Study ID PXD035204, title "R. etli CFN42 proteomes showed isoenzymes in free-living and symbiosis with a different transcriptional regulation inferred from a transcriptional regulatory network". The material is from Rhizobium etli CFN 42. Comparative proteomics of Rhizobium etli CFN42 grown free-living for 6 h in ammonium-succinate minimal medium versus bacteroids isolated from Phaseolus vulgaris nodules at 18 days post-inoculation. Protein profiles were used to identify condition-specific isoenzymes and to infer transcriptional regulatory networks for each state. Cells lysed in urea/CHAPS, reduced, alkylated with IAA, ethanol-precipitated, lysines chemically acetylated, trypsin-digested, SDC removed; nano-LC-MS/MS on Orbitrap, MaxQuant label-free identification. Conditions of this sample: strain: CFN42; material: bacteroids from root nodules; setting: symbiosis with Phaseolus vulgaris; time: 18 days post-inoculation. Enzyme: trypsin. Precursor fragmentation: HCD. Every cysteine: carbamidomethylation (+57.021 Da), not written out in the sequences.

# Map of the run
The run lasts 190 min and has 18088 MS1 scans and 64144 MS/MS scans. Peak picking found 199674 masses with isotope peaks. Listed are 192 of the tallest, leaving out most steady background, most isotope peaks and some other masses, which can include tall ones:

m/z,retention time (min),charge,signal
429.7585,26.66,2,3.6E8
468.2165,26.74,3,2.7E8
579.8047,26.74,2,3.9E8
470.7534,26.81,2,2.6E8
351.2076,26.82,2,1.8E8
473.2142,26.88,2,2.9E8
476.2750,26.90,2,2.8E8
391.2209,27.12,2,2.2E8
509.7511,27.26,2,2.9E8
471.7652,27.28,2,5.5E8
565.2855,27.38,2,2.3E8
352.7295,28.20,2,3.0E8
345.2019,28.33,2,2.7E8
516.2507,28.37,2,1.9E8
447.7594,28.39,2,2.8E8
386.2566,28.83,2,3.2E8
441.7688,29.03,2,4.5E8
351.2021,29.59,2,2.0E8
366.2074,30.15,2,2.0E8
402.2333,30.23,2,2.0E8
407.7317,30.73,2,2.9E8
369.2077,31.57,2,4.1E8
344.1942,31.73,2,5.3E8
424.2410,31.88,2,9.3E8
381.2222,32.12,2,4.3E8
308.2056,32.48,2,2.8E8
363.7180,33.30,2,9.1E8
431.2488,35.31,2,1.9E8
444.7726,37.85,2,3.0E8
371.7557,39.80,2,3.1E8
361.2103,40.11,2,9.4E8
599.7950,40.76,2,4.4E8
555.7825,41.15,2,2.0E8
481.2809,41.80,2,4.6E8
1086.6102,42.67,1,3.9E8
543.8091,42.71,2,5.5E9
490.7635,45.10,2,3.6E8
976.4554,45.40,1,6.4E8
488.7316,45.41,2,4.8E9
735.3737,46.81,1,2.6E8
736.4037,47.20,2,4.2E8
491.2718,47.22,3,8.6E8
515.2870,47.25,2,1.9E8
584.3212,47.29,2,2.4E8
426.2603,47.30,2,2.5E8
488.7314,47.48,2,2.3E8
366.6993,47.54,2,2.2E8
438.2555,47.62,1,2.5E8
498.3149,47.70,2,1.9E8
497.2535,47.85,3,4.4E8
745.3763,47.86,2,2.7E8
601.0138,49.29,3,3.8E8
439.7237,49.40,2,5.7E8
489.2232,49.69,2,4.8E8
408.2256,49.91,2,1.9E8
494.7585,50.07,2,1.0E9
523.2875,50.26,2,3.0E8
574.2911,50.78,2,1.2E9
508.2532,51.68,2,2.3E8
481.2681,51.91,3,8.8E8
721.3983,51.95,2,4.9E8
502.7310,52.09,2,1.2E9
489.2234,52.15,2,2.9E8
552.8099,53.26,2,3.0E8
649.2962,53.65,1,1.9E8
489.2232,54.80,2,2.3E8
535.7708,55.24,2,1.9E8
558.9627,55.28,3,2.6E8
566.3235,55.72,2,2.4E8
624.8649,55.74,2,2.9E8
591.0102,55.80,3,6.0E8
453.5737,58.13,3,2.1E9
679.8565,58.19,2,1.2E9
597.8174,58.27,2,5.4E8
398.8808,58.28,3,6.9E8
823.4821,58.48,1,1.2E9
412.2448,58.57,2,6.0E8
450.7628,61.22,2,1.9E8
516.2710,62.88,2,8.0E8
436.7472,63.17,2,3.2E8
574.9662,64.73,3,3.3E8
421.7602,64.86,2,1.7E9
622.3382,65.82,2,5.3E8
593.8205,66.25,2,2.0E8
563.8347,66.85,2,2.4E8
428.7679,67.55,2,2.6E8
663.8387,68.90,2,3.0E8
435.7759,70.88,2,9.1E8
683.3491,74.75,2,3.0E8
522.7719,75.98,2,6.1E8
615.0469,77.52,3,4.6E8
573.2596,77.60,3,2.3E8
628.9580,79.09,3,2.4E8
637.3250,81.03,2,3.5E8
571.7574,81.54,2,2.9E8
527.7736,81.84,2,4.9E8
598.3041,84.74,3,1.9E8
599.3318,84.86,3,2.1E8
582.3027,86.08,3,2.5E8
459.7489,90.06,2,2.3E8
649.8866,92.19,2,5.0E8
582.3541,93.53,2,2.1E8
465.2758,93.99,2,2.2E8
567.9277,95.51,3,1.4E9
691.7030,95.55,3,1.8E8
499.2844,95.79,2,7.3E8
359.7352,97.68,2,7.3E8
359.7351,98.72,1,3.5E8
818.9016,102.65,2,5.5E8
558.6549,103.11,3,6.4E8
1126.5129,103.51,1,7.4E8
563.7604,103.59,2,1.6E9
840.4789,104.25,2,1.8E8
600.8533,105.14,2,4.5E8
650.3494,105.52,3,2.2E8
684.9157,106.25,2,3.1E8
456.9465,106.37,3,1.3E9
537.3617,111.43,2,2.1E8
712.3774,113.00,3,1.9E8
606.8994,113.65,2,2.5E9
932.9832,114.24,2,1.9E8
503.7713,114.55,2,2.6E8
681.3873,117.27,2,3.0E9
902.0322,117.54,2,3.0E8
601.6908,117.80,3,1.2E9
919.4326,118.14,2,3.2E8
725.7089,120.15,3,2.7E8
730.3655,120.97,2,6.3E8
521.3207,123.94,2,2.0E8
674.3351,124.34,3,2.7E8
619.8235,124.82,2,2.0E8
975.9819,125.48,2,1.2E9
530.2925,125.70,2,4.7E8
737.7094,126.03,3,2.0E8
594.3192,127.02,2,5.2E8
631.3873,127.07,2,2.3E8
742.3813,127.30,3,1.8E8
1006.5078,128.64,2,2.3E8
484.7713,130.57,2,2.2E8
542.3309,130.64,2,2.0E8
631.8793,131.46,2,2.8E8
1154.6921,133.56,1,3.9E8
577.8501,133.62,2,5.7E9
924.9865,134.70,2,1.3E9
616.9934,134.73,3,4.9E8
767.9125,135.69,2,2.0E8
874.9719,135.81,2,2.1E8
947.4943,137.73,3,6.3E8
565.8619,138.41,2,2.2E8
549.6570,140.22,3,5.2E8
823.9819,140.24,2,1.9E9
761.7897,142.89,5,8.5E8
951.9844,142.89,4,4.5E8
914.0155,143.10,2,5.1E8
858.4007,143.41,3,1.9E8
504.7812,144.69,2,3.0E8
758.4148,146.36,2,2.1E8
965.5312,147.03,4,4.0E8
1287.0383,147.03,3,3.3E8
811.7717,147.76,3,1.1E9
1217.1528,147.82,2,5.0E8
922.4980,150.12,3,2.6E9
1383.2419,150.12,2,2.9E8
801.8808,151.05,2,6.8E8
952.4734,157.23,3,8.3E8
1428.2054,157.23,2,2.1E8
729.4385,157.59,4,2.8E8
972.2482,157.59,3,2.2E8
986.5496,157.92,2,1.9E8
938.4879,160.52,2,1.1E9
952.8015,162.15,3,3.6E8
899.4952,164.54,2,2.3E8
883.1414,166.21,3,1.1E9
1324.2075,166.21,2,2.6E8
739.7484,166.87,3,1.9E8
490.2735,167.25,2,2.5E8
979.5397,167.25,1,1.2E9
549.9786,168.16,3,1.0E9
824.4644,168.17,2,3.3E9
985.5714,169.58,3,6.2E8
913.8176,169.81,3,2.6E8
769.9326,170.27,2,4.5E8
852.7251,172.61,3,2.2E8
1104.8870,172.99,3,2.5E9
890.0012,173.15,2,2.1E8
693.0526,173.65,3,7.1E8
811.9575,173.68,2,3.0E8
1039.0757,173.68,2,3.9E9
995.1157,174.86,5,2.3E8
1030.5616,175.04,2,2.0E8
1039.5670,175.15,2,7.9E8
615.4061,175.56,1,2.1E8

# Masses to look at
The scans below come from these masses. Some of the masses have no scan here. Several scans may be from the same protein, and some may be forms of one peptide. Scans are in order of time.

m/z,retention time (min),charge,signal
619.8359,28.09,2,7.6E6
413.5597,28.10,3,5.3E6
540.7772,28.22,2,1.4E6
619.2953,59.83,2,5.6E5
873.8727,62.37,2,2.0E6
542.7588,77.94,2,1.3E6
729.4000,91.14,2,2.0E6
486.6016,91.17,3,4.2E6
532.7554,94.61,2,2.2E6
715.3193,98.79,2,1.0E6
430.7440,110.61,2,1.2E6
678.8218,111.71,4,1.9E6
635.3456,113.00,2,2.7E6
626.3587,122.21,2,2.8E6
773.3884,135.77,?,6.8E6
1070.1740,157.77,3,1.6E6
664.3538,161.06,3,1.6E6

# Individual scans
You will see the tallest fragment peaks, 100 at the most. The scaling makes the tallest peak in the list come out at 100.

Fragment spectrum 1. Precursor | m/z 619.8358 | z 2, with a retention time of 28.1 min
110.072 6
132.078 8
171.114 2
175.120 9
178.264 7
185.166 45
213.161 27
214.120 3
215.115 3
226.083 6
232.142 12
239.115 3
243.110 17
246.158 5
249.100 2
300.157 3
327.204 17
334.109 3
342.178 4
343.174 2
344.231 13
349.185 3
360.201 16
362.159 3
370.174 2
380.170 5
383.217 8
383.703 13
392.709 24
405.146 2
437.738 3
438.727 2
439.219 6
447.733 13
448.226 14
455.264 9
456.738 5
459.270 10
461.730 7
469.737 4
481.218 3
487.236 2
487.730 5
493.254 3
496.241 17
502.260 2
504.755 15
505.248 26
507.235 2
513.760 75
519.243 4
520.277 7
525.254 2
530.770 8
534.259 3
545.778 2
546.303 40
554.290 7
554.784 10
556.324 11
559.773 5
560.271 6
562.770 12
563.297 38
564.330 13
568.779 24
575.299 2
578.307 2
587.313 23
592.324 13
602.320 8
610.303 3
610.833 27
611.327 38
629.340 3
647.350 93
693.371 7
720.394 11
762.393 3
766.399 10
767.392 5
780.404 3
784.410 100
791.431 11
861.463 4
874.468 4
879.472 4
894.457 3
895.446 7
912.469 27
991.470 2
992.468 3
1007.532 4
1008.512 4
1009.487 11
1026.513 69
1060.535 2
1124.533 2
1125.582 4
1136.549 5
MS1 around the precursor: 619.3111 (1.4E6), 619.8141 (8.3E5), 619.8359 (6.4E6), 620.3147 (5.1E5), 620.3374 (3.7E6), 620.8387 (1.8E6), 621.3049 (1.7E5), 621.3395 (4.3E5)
Assignments: 110.072 imm H; 175.120 y1; 185.166 a2; 213.161 b2; 214.120 int(VN); 215.115 y2-NH3; 232.142 y2; 239.115 int(HT); 243.110 int(NQ); 327.204 b3; 342.178 int(VNQ); 343.174 y3-NH3; 360.201 y3; 380.170 int(NQH); 383.703 y7-H2O++; 392.709 y7++; 447.733 y8-H2O++; 448.226 y8-NH3++; 455.264 b4; 456.738 y8++; 459.270 y4; 481.218 int(NQHT); 504.755 y9-H2O++; 505.248 y9-NH3++; 513.760 y9++; 546.303 y5; 554.290 y10-H2O++; 554.784 y10-NH3++; 563.297 y10++; 564.330 a5; 575.299 b5-NH3; 592.324 b5; 610.833 precursor-H2O++; 611.327 precursor-NH3++; 629.340 y6-H2O; 647.350 y6; 693.371 b6; 762.393 b7-H2O; 766.399 y7-H2O; 780.404 b7; 784.410 y7; 861.463 b8-H2O; 879.472 b8; 894.457 y8-H2O; 895.446 y8-NH3; 912.469 y8; 1007.532 b9; 1009.487 y9-NH3; 1026.513 y9; 1125.582 y10
Suggested sequence: IVNQHTSVQGR
Match confidence: high
Probably mixed in: IGEM[Oxidation]AVTHHAR [z=2] - 171.114 b2; 246.158 y2; 300.157 b3; 383.217 y3; 520.277 y4; 720.394 y6; 791.431 y7; 992.468 b9; 1124.533 y10

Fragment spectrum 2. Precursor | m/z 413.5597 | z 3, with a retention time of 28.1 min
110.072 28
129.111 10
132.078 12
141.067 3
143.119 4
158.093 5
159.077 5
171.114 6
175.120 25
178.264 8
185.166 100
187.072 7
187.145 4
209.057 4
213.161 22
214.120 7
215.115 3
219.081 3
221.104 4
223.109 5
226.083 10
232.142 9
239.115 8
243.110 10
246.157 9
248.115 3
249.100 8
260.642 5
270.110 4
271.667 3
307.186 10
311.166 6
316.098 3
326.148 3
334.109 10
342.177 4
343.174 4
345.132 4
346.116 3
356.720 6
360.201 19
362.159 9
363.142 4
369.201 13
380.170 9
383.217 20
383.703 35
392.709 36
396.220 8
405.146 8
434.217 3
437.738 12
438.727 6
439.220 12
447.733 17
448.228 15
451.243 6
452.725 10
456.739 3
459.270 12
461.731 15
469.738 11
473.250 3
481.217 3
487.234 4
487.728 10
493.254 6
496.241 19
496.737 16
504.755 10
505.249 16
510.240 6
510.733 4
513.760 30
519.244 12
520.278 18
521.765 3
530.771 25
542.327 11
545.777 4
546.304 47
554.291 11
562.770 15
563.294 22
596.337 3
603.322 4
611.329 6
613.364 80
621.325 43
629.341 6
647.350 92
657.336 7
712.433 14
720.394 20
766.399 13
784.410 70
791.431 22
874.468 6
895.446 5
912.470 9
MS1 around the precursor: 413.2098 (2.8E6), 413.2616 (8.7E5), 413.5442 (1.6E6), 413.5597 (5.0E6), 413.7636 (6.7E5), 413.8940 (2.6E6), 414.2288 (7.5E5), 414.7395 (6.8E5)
Same neutral mass as scan 1, in a different charge state and at about the same time. Shared peaks include that scan's y5, y6, y7, y7++, y8, y8++, y9++ and y10++.
Assignments: 110.072 imm H; 158.093 y1-NH3; 175.120 y1; 185.166 a2; 213.161 b2; 214.120 int(VN); 215.115 y2-NH3; 221.104 int(HT-H2O); 232.142 y2; 239.115 int(HT); 243.110 int(NQ); 326.148 int(HTS); 342.177 int(VNQ); 343.174 y3-NH3; 360.201 y3; 380.170 int(NQH); 383.703 y7-H2O++; 392.709 y7++; 447.733 y8-H2O++; 448.228 y8-NH3++; 456.739 y8++; 459.270 y4; 481.217 int(NQHT); 504.755 y9-H2O++; 505.249 y9-NH3++; 513.760 y9++; 546.304 y5; 554.291 y10-H2O++; 563.294 y10++; 629.341 y6-H2O; 647.350 y6; 766.399 y7-H2O; 784.410 y7; 895.446 y8-NH3; 912.470 y8
Suggested sequence: IVNQHTSVQGR
Match confidence: high
Probably mixed in: IGEM[Oxidation]AVTHHAR [z=3] - 171.114 b2; 246.157 y2; 383.217 y3; 520.278 y4; 621.325 y5; 720.394 y6; 791.431 y7

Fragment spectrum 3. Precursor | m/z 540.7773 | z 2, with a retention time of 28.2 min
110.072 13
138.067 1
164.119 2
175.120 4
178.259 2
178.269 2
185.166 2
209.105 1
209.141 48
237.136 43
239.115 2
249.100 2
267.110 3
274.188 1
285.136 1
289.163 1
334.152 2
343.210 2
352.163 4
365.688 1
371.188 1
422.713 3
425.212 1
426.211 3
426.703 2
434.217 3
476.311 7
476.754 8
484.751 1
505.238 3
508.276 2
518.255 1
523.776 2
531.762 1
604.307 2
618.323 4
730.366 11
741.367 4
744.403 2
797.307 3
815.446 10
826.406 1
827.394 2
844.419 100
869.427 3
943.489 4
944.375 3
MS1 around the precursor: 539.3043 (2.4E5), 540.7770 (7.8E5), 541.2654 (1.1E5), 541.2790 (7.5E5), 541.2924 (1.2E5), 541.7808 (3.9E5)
Assignments: 110.072 imm H; 175.120 y1; 209.141 a2; 237.136 b2; 422.713 y7++; 618.323 y5; 826.406 y7-H2O; 827.394 y7-NH3; 844.419 y7; 943.489 y8
Suggested sequence: HVPESQVER
Match confidence: high
Probably mixed in: IVQHVSENR [z=2] - 289.163 y2; 505.238 y4; 604.307 y5; 741.367 y6; 869.427 y7

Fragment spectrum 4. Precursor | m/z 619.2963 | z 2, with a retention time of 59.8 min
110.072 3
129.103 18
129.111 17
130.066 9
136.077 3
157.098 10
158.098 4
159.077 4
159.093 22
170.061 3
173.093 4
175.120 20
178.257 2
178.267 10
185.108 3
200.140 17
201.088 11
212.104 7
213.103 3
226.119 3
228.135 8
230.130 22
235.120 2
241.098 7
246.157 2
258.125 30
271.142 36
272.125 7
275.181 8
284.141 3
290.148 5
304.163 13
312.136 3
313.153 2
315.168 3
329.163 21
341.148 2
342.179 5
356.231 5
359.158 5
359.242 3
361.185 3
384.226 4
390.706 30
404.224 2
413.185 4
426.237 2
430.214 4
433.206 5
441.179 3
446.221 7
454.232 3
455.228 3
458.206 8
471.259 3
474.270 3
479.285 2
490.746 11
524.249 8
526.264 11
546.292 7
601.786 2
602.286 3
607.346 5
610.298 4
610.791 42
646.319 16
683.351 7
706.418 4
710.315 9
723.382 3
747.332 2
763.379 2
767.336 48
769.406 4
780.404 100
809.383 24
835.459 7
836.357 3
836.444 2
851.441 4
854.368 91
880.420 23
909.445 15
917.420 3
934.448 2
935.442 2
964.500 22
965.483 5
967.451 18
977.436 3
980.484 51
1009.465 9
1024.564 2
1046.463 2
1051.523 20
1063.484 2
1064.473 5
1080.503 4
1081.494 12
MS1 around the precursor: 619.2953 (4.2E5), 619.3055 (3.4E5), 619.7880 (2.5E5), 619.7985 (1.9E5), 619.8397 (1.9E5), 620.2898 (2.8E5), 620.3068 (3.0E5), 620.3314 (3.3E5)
Assignments: 129.103 a2; 136.077 imm Y; 157.098 b2; 175.120 y1; 271.142 b3; 304.163 y2; 315.168 int(NLS); 356.231 a4; 361.185 y3; 384.226 b4; 454.232 b5-NH3; 471.259 b5; 524.249 y4; 610.298 precursor-H2O++; 710.315 y6; 767.336 y7; 836.357 y8-H2O; 854.368 y8; 967.451 y9; 1063.484 b11; 1064.473 y10-NH3; 1081.494 y10
Suggested sequence: GVNLSGGEYGER
Match confidence: high
Probably mixed in: ASAEAYGDDALR [z=2] - 159.077 b2; 359.158 b4; 359.242 y3; 474.270 y4; 646.319 y6; 809.383 y7; 880.420 y8; 1009.465 y9; 1080.503 y10

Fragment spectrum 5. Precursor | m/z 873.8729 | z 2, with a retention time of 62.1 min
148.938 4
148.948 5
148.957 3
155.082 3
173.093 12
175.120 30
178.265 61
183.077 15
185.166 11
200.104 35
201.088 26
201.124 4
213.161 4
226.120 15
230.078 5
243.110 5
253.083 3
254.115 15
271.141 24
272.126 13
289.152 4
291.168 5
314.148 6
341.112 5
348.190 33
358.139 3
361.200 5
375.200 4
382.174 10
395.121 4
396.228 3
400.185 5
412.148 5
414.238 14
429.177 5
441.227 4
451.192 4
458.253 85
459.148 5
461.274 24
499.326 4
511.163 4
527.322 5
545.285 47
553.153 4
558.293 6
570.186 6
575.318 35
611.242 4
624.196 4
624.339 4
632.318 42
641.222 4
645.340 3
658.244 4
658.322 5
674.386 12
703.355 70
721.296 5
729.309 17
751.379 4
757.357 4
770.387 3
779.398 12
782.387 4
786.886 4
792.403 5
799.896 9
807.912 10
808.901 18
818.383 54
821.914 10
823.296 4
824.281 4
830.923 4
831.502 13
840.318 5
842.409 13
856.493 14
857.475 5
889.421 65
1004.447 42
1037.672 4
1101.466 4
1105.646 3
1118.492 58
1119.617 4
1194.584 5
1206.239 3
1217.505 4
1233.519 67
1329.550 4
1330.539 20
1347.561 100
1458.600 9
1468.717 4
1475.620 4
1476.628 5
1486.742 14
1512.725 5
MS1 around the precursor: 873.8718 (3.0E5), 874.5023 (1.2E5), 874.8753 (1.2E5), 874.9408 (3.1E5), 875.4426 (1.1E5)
Assignments: 173.093 a2; 175.120 y1; 183.077 b2-H2O; 200.104 int(AQ); 201.088 b2; 230.078 int(ND); 243.110 int(QN); 254.115 b3-H2O; 271.141 int(AAQ); 272.126 b3; 314.148 int(AQN); 358.139 int(QND); 361.200 y2; 382.174 b4-H2O; 400.185 b4; 429.177 int(AQND); 441.227 y3-NH3; 458.253 y3; 459.148 int(NDND); 545.285 y4; 611.242 b6-H2O; 632.318 y5; 703.355 y6; 729.309 y13-H2O++; 818.383 y7; 840.318 b8-H2O; 889.421 y8; 1004.447 y9; 1101.466 y10-NH3; 1118.492 y10; 1233.519 y11; 1329.550 y12-H2O; 1330.539 y12-NH3; 1347.561 y12; 1458.600 y13-NH3; 1475.620 y13; 1476.628 y13 M+1
Suggested sequence: EAAQNDNDADASSPWR
Match confidence: high
Probably mixed in: VIESEAGDDHCTNPGPTPSPADAER [z=3] - 213.161 b2; 375.200 y3; 658.322 y6; 842.409 y8; 1194.584 y12

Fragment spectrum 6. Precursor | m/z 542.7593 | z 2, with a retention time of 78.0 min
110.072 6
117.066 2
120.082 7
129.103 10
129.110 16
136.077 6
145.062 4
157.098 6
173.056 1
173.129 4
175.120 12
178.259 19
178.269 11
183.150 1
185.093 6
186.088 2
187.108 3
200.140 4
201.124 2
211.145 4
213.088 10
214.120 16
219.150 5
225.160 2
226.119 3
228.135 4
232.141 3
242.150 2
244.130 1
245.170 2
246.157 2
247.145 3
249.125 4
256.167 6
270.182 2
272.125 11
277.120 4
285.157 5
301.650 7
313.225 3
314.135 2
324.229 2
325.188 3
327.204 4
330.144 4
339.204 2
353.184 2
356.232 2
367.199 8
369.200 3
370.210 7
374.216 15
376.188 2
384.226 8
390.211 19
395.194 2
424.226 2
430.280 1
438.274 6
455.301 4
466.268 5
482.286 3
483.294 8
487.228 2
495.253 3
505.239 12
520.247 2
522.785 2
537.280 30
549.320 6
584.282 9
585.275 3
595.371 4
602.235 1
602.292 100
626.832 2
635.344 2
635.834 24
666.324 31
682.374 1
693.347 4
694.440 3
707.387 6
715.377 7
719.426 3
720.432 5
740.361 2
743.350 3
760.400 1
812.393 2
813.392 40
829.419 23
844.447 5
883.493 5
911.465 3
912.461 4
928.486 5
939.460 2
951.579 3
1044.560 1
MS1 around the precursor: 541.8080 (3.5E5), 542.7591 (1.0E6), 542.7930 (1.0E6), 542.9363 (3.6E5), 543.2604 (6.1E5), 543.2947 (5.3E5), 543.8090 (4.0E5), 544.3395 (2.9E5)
Assignments: 120.082 imm F; 136.077 imm Y; 145.062 a2; 173.056 b2; 175.120 y1; 244.130 a3; 246.157 y2; 272.125 b3; 374.216 y4; 376.188 int(VFE); 505.239 y9-H2O++; 537.280 y5; 666.324 y6; 813.392 y7; 912.461 y8
Suggested sequence: GDVFEYGAAR
Match confidence: high

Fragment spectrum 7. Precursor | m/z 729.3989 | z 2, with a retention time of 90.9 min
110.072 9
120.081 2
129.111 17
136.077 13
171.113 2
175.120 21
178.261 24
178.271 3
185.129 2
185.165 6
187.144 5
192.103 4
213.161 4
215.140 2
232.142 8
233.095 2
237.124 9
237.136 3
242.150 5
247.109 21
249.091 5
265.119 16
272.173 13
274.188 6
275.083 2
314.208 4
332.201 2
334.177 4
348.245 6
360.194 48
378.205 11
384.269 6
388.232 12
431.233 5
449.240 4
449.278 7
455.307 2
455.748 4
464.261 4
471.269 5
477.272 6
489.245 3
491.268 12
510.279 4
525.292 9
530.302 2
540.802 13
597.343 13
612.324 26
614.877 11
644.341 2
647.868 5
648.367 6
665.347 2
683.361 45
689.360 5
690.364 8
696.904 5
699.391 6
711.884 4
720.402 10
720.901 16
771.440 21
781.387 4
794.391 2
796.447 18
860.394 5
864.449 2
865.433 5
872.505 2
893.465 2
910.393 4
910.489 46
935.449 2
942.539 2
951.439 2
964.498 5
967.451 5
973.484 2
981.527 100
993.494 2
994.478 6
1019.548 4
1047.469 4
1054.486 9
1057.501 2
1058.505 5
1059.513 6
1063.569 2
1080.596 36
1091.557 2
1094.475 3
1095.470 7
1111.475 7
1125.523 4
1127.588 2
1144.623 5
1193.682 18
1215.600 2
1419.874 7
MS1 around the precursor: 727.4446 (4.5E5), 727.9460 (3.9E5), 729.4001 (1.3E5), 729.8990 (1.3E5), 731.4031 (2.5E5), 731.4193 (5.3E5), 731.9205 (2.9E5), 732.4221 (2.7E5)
Assignments: 110.072 imm H; 136.077 imm Y; 171.113 int(VA); 175.120 y1; 185.129 int(LA); 185.165 int(LV-CO); 187.144 int(TL-CO); 213.161 int(LV); 215.140 int(TL); 232.142 y2; 237.124 a2; 247.109 b2-H2O; 265.119 b2; 314.208 int(TLV); 360.194 b3-H2O; 378.205 b3; 388.232 y4; 449.278 a4; 455.748 y9++; 477.272 b4; 491.268 y10++; 525.292 y5; 530.302 b5-H2O; 540.802 y11++; 597.343 y12++; 612.324 y6; 644.341 b6-H2O; 647.868 y13++; 648.367 y13++ M+1; 665.347 y7-H2O; 683.361 y7; 796.447 y8; 893.465 y9-NH3; 910.489 y9; 964.498 y10-NH3; 981.527 y10; 1063.569 y11-NH3; 1080.596 y11; 1127.588 b11; 1193.682 y12
Suggested sequence: YTLVANLASHGVGR
Match confidence: high

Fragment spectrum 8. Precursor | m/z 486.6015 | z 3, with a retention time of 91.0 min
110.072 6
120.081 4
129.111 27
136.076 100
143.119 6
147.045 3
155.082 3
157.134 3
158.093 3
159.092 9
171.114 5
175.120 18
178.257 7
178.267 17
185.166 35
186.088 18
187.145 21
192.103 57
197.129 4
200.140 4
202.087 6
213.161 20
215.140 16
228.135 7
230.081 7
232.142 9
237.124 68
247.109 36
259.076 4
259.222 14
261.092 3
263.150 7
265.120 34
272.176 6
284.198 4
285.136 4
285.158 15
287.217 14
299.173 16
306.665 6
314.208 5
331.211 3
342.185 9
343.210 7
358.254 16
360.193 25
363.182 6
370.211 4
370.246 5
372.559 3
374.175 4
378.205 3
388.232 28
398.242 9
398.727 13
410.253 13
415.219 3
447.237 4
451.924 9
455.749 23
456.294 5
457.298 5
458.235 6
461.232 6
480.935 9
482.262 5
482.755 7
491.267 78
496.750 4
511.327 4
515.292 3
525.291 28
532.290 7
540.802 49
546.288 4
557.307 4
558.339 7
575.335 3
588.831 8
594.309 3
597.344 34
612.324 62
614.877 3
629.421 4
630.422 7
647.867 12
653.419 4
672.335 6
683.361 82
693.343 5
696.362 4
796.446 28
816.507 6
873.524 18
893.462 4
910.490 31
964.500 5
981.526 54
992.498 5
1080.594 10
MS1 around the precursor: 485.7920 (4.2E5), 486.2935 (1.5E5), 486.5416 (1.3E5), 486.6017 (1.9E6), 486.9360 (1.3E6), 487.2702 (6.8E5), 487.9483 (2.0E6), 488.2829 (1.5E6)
The same neutral mass as scan 7, in a different charge state and at about the same time. Recurring here: that scan's y9, y9++, y10, y10++, y11, y11++, y12++ and y13++.
Assignments: 110.072 imm H; 136.076 imm Y; 143.119 int(VA-CO); 158.093 y1-NH3; 171.114 int(VA); 175.120 y1; 185.166 int(LV-CO); 186.088 int(AN); 187.145 int(TL-CO); 197.129 int(TL-H2O); 200.140 int(NL-CO); 213.161 int(LV); 215.140 int(TL); 228.135 int(NL); 232.142 y2; 237.124 a2; 247.109 b2-H2O; 263.150 y5++; 265.120 b2; 284.198 int(LVA); 285.158 int(VAN); 299.173 int(ANL); 306.665 y6++; 314.208 int(TLV); 331.211 y3; 342.185 y7++; 360.193 b3-H2O; 370.211 int(ANLA); 378.205 b3; 388.232 y4; 398.242 int(LVAN); 398.727 y8++; 447.237 y9-NH3++; 455.749 y9++; 482.262 y10-H2O++; 482.755 y10-NH3++; 491.267 y10++; 525.291 y5; 532.290 y11-NH3++; 540.802 y11++; 588.831 y12-NH3++; 594.309 y6-H2O; 597.344 y12++; 612.324 y6; 647.867 y13++; 683.361 y7; 796.446 y8; 893.462 y9-NH3; 910.490 y9; 964.500 y10-NH3; 981.526 y10; 1080.594 y11
Suggested sequence: YTLVANLASHGVGR
Match confidence: high

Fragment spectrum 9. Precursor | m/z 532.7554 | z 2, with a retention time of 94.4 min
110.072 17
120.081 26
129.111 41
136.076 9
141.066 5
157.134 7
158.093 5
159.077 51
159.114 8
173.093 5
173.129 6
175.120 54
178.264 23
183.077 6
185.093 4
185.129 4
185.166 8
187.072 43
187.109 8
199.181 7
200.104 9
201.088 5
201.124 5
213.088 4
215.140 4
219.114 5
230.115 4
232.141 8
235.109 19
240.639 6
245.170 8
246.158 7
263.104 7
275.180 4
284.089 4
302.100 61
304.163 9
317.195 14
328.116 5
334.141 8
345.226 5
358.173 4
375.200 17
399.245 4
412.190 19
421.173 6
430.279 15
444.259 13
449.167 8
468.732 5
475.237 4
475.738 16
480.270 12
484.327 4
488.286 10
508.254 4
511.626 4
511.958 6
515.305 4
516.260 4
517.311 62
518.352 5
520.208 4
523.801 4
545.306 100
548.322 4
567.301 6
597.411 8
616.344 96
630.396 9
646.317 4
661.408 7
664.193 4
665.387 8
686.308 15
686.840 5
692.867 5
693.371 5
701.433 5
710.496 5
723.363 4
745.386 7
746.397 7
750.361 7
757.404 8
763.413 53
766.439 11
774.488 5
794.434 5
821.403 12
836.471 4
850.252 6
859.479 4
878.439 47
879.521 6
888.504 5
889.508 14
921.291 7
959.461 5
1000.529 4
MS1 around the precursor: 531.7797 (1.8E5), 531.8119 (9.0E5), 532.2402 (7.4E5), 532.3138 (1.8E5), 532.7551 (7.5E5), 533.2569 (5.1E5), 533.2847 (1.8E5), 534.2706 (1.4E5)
Assignments: 120.081 imm F; 157.134 int(LA-CO); 158.093 y1-NH3; 159.077 a2; 173.093 int(AE-CO); 175.120 y1; 183.077 int(AE-H2O); 185.129 int(LA); 187.072 b2; 201.088 int(AE); 219.114 int(FA); 235.109 int(DF-CO); 263.104 int(DF); 284.089 b3-H2O; 302.100 b3; 304.163 y2; 334.141 int(ADF); 358.173 y3-NH3; 375.200 y3; 421.173 a4; 449.167 b4; 488.286 y4; 520.208 b5; 545.306 y5; 616.344 y6; 763.413 y7; 878.439 y8
Suggested sequence: DADFAGLAER
Match confidence: high

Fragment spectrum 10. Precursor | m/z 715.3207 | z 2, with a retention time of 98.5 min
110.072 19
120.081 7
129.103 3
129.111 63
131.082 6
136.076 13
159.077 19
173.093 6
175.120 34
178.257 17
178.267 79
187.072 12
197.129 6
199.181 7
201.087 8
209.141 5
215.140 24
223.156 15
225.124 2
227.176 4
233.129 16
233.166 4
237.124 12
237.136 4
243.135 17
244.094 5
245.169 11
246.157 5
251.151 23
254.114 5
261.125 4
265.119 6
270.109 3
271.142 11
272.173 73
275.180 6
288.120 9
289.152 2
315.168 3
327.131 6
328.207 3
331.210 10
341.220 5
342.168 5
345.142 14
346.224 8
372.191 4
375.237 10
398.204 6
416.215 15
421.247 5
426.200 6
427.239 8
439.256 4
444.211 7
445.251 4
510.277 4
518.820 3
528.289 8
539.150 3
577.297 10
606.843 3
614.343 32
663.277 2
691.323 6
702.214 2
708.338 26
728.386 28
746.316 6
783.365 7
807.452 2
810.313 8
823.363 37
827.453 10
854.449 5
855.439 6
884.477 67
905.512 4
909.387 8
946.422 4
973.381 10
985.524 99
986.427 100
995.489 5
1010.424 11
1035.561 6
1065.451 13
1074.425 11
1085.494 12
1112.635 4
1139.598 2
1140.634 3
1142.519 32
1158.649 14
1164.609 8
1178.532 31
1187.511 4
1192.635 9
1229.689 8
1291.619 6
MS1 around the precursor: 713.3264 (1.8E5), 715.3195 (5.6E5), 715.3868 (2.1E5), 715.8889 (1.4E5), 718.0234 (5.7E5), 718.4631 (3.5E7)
Assignments: 131.082 a2; 136.076 imm Y; 159.077 b2; 175.120 y1; 244.094 int(GEG); 270.109 b3-H2O; 288.120 b3; 327.131 b4-H2O; 345.142 b4; 375.237 y3; 416.215 a5; 426.200 b5-H2O; 444.211 b5; 577.297 y5; 708.338 y6; 823.363 y7; 986.427 y8; 1085.494 y9; 1142.519 y10
Suggested sequence: TGEGVYDMSDLSR
Match confidence: high

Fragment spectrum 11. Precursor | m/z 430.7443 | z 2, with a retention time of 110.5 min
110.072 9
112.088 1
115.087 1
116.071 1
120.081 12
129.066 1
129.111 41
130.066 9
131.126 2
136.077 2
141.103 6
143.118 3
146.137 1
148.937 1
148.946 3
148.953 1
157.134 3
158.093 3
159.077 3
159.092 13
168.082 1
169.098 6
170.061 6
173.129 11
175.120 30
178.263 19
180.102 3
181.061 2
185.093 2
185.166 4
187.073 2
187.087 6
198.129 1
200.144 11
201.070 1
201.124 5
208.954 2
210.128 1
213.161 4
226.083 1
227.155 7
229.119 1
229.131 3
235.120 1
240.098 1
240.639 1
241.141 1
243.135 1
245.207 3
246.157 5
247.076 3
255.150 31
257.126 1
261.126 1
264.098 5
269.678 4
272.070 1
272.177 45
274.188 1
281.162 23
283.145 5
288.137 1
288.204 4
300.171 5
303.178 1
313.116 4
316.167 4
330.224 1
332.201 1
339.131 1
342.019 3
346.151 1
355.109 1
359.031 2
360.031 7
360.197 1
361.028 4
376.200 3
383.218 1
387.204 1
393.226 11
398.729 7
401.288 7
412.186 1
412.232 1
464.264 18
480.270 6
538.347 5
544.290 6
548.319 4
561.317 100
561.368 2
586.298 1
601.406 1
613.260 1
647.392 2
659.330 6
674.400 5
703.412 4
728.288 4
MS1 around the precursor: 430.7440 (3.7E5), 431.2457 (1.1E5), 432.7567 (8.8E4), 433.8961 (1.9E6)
Assignments: 112.088 imm R-NH3; 120.081 imm F; 141.103 int(PA-CO); 158.093 y1-NH3; 159.092 imm W; 169.098 int(PA); 175.120 y1; 229.131 y2-NH3; 246.157 y2; 272.177 a2; 281.162 y5++; 300.171 b2; 316.167 int(PAF); 376.200 y3-NH3; 387.204 int(PAFA); 393.226 y3; 464.264 y4; 544.290 y5-NH3; 561.317 y5; 674.400 y6
Suggested sequence: WLPAFAR
Match confidence: high

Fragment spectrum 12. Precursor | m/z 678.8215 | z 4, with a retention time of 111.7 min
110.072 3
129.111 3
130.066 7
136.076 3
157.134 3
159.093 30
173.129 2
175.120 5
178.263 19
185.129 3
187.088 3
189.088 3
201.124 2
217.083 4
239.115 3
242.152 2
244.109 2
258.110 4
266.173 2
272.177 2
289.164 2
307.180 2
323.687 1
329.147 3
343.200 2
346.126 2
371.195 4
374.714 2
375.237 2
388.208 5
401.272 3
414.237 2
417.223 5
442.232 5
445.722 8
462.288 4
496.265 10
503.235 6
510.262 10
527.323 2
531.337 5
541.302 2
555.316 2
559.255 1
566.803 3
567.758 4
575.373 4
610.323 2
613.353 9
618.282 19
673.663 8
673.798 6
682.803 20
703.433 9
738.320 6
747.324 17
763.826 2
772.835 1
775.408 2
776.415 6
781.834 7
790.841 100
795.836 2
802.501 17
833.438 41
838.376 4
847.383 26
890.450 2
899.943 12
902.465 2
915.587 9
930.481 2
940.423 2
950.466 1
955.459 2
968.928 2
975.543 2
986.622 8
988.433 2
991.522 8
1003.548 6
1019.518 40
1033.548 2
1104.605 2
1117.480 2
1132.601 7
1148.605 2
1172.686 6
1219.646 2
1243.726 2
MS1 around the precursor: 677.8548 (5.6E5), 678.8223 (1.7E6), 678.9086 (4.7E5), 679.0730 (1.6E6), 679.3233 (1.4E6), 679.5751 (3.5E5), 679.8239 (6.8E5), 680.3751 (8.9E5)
Assignments: none
Suggested sequence: no confident match

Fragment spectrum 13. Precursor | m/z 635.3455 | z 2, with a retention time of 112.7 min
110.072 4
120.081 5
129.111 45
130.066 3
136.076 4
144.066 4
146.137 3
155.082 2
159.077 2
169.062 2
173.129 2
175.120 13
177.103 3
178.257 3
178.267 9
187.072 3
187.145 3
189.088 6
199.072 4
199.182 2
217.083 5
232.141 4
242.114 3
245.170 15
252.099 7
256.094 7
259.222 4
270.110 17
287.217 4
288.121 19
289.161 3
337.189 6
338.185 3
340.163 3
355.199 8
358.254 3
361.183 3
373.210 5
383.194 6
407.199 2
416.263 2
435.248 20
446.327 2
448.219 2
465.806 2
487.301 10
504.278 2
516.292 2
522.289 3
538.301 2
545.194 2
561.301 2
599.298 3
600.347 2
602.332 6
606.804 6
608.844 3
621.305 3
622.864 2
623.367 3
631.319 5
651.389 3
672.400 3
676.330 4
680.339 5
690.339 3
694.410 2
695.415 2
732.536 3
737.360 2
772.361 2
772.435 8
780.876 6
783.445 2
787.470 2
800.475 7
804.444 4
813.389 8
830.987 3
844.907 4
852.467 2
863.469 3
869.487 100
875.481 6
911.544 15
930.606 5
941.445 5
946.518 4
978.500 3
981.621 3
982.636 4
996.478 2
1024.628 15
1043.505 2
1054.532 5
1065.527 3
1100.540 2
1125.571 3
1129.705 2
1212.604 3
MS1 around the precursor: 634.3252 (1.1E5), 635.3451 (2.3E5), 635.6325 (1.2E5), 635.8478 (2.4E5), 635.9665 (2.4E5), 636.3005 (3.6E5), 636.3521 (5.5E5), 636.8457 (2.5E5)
Assignments: 159.077 a2; 169.062 b2-H2O; 175.120 y1; 187.072 b2; 270.110 b3-H2O; 288.121 b3; 383.194 b4-H2O; 416.263 y4; 435.248 y9++; 487.301 y5; 602.332 y6; 772.435 y8; 852.467 y9-NH3; 869.487 y9
Suggested sequence: EGTIPGIDAGALR
Match confidence: high
Probably mixed in: DTGASNFSALQHDLSEGR [z=3] - 217.083 b2; 232.141 y2; 361.183 y3; 448.219 y4; 561.301 y5; 676.330 y6; 813.389 y7; 941.445 y8; 1054.532 y9; 1125.571 y10; 1212.604 y11

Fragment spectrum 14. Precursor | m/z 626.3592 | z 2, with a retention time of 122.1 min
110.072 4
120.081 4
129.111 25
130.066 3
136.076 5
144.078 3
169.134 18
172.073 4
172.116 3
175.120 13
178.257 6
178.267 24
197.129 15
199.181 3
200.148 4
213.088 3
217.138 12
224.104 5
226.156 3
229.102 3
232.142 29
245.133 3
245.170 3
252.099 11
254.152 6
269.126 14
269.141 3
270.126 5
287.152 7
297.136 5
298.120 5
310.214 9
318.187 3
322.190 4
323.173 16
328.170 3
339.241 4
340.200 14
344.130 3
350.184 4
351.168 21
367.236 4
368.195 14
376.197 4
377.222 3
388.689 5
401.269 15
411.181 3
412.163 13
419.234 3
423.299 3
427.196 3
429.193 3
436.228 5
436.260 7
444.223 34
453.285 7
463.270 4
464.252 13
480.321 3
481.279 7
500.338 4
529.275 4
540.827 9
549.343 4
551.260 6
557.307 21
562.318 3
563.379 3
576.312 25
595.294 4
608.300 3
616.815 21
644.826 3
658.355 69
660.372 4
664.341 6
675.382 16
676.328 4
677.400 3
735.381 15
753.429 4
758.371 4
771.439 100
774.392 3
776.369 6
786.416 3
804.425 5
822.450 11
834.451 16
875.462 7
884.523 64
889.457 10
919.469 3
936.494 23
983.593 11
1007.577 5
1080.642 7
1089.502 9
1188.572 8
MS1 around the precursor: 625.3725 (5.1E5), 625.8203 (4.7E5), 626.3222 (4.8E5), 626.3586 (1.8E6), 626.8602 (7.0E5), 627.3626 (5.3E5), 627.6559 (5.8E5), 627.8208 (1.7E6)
Assignments: 144.078 a2; 169.134 int(PV-CO); 172.073 b2; 175.120 y1; 197.129 int(PV); 213.088 int(PD); 232.142 y2; 252.099 b3-NH3; 254.152 int(GPV); 269.126 b3; 310.214 int(PVI); 340.200 a4; 350.184 b4-H2O; 351.168 b4-NH3; 367.236 int(GPVI); 368.195 b4; 377.222 y7-H2O++; 423.299 int(PVIL); 427.196 y4-NH3; 444.223 y4; 453.285 a5; 463.270 b5-H2O; 464.252 b5-NH3; 481.279 b5; 540.827 y10++; 557.307 y5; 658.355 y6; 677.400 b7-H2O; 753.429 y7-H2O; 771.439 y7; 884.523 y8; 983.593 y9; 1080.642 y10
Suggested sequence: NGPVILTLPDGR
Match confidence: high

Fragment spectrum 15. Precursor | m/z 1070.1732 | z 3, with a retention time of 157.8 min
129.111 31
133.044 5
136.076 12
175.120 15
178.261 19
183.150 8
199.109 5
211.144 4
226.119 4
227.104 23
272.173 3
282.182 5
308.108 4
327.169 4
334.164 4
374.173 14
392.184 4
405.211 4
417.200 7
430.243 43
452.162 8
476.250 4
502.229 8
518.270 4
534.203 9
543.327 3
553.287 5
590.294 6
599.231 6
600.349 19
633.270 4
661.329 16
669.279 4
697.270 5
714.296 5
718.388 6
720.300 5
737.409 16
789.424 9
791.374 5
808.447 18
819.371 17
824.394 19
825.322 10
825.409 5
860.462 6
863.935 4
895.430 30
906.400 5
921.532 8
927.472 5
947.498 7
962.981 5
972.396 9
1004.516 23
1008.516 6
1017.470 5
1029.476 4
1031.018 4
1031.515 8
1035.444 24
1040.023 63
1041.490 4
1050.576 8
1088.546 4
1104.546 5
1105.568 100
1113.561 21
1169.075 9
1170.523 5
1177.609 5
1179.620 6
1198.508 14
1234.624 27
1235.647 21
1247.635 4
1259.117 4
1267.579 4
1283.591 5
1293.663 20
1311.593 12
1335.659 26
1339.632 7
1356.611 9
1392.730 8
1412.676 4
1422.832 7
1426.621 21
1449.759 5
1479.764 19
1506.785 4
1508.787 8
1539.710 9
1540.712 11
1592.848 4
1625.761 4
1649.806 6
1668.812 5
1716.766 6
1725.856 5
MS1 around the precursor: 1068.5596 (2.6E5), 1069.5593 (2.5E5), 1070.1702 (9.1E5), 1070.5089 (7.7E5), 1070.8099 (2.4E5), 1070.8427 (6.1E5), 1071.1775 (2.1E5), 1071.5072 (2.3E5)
Assignments: 133.044 imm C(cam); 136.076 imm Y; 175.120 y1; 226.119 int(PGA); 327.169 int(PGAT); 374.173 int(PEF); 430.243 y4; 452.162 int(CYQ); 534.203 int(PEFC); 543.327 y5; 599.231 int(FCYQ); 600.349 y6; 697.270 int(PEFCY); 737.409 y7; 808.447 y8; 921.532 y9; 927.472 y17++; 962.981 y18++; 1031.018 y20-H2O++; 1031.515 y20-NH3++; 1040.023 y20++; 1050.576 y10; 1104.546 y21-H2O++; 1113.561 y21++; 1169.075 y22-NH3++; 1179.620 y11; 1259.117 y23++; 1293.663 y12; 1392.730 y13; 1412.676 y25++; 1479.764 y14; 1592.848 y15
Suggested sequence: SAPEFCYQFPGATCISVNEEIAHGIPSAR
Match confidence: high

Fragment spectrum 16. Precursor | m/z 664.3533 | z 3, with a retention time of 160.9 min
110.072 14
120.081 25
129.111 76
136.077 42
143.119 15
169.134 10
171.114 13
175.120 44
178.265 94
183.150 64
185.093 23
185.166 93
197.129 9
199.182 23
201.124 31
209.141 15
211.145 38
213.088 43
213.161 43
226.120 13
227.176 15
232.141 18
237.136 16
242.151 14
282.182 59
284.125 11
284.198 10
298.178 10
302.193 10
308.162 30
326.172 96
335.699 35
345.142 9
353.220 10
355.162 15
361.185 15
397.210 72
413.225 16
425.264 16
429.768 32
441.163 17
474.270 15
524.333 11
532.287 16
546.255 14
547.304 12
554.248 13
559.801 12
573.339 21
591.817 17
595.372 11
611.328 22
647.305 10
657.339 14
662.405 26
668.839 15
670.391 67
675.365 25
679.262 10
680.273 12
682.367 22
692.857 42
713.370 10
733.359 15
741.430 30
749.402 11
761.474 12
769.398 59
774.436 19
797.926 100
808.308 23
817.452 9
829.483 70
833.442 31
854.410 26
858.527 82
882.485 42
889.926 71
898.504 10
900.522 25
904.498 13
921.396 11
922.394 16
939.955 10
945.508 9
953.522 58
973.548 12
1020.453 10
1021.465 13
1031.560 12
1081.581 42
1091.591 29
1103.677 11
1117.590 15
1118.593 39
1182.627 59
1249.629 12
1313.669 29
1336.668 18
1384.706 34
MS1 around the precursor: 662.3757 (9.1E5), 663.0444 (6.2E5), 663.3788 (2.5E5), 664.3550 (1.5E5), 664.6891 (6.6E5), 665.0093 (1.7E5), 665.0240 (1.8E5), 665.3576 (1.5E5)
Assignments: 110.072 imm H; 175.120 y1; 185.093 a2; 213.088 b2; 232.141 y2; 282.182 int(PIA); 298.178 a3; 308.162 b3-H2O; 326.172 b3; 353.220 int(APIA); 361.185 y3; 397.210 b4; 413.225 int(PIAM); 474.270 y4; 532.287 y10-H2O++; 591.817 y11++; 611.328 y5; 657.339 y12++; 682.367 y6; 692.857 y13++; 749.402 y14++; 769.398 y7; 797.926 y15++; 833.442 y16++; 882.485 y8; 953.522 y9; 1081.581 y10; 1182.627 y11; 1313.669 y12; 1384.706 y13
Suggested sequence: DPIAPIAMTQALSAHLEGR
Match confidence: high

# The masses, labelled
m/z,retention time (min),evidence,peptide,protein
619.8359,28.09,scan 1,IVNQHTSVQGR,Uncharacterized protein (Q2KBG1)
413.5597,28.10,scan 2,IVNQHTSVQGR,Uncharacterized protein (Q2KBG1)
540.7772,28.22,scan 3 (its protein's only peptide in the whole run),HVPESQVER,dppAch2 (rests on one peptide)
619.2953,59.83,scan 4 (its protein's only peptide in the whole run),GVNLSGGEYGER,egl (rests on one peptide)
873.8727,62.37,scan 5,EAAQNDNDADASSPWR,Uncharacterized protein (Q2KBG1)
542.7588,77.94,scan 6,GDVFEYGAAR,Probable esterase/lipase/thioesterase protein (Q2K582)
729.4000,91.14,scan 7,YTLVANLASHGVGR,map2
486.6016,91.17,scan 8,YTLVANLASHGVGR,map2
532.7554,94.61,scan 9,DADFAGLAER,Hypothetical conserved membrane protein (Q2KCA2)
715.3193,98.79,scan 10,TGEGVYDMSDLSR,Probable esterase/lipase/thioesterase protein (Q2K582)
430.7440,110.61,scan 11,WLPAFAR,Hypothetical conserved membrane protein (Q2KCA2)
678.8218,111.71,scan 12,unknown,-
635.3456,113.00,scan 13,EGTIPGIDAGALR,Hypothetical conserved membrane protein (Q2KCA2)
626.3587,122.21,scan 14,NGPVILTLPDGR,map2
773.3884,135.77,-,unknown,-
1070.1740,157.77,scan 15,SAPEFCYQFPGATCISVNEEIAHGIPSAR,map2
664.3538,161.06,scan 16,DPIAPIAMTQALSAHLEGR,Probable esterase/lipase/thioesterase protein (Q2K582)

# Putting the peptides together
- Scans 1, 2 and 5: 2 peptides of Uncharacterized protein (RHE_CH01015, Q2KBG1). These scans cover residues 71-86 and 124-134 of its 240 residues.
- Scans 6, 10 and 16: 3 peptides of Probable esterase/lipase/thioesterase protein (RHE_CH03240, Q2K582). These scans cover residues 51-60, 65-77 and 153-171 of its 201 residues.
- Scans 7, 8, 14 and 15: 3 peptides of Methionine aminopeptidase (map2, Q2K5K4). These scans cover residues 25-53, 129-142 and 211-222 of its 223 residues.
- Scans 9, 11 and 13: 3 peptides of Hypothetical conserved membrane protein (RHE_CH00718, Q2KCA2). These scans cover residues 19-25, 459-468 and 510-522 of its 630 residues.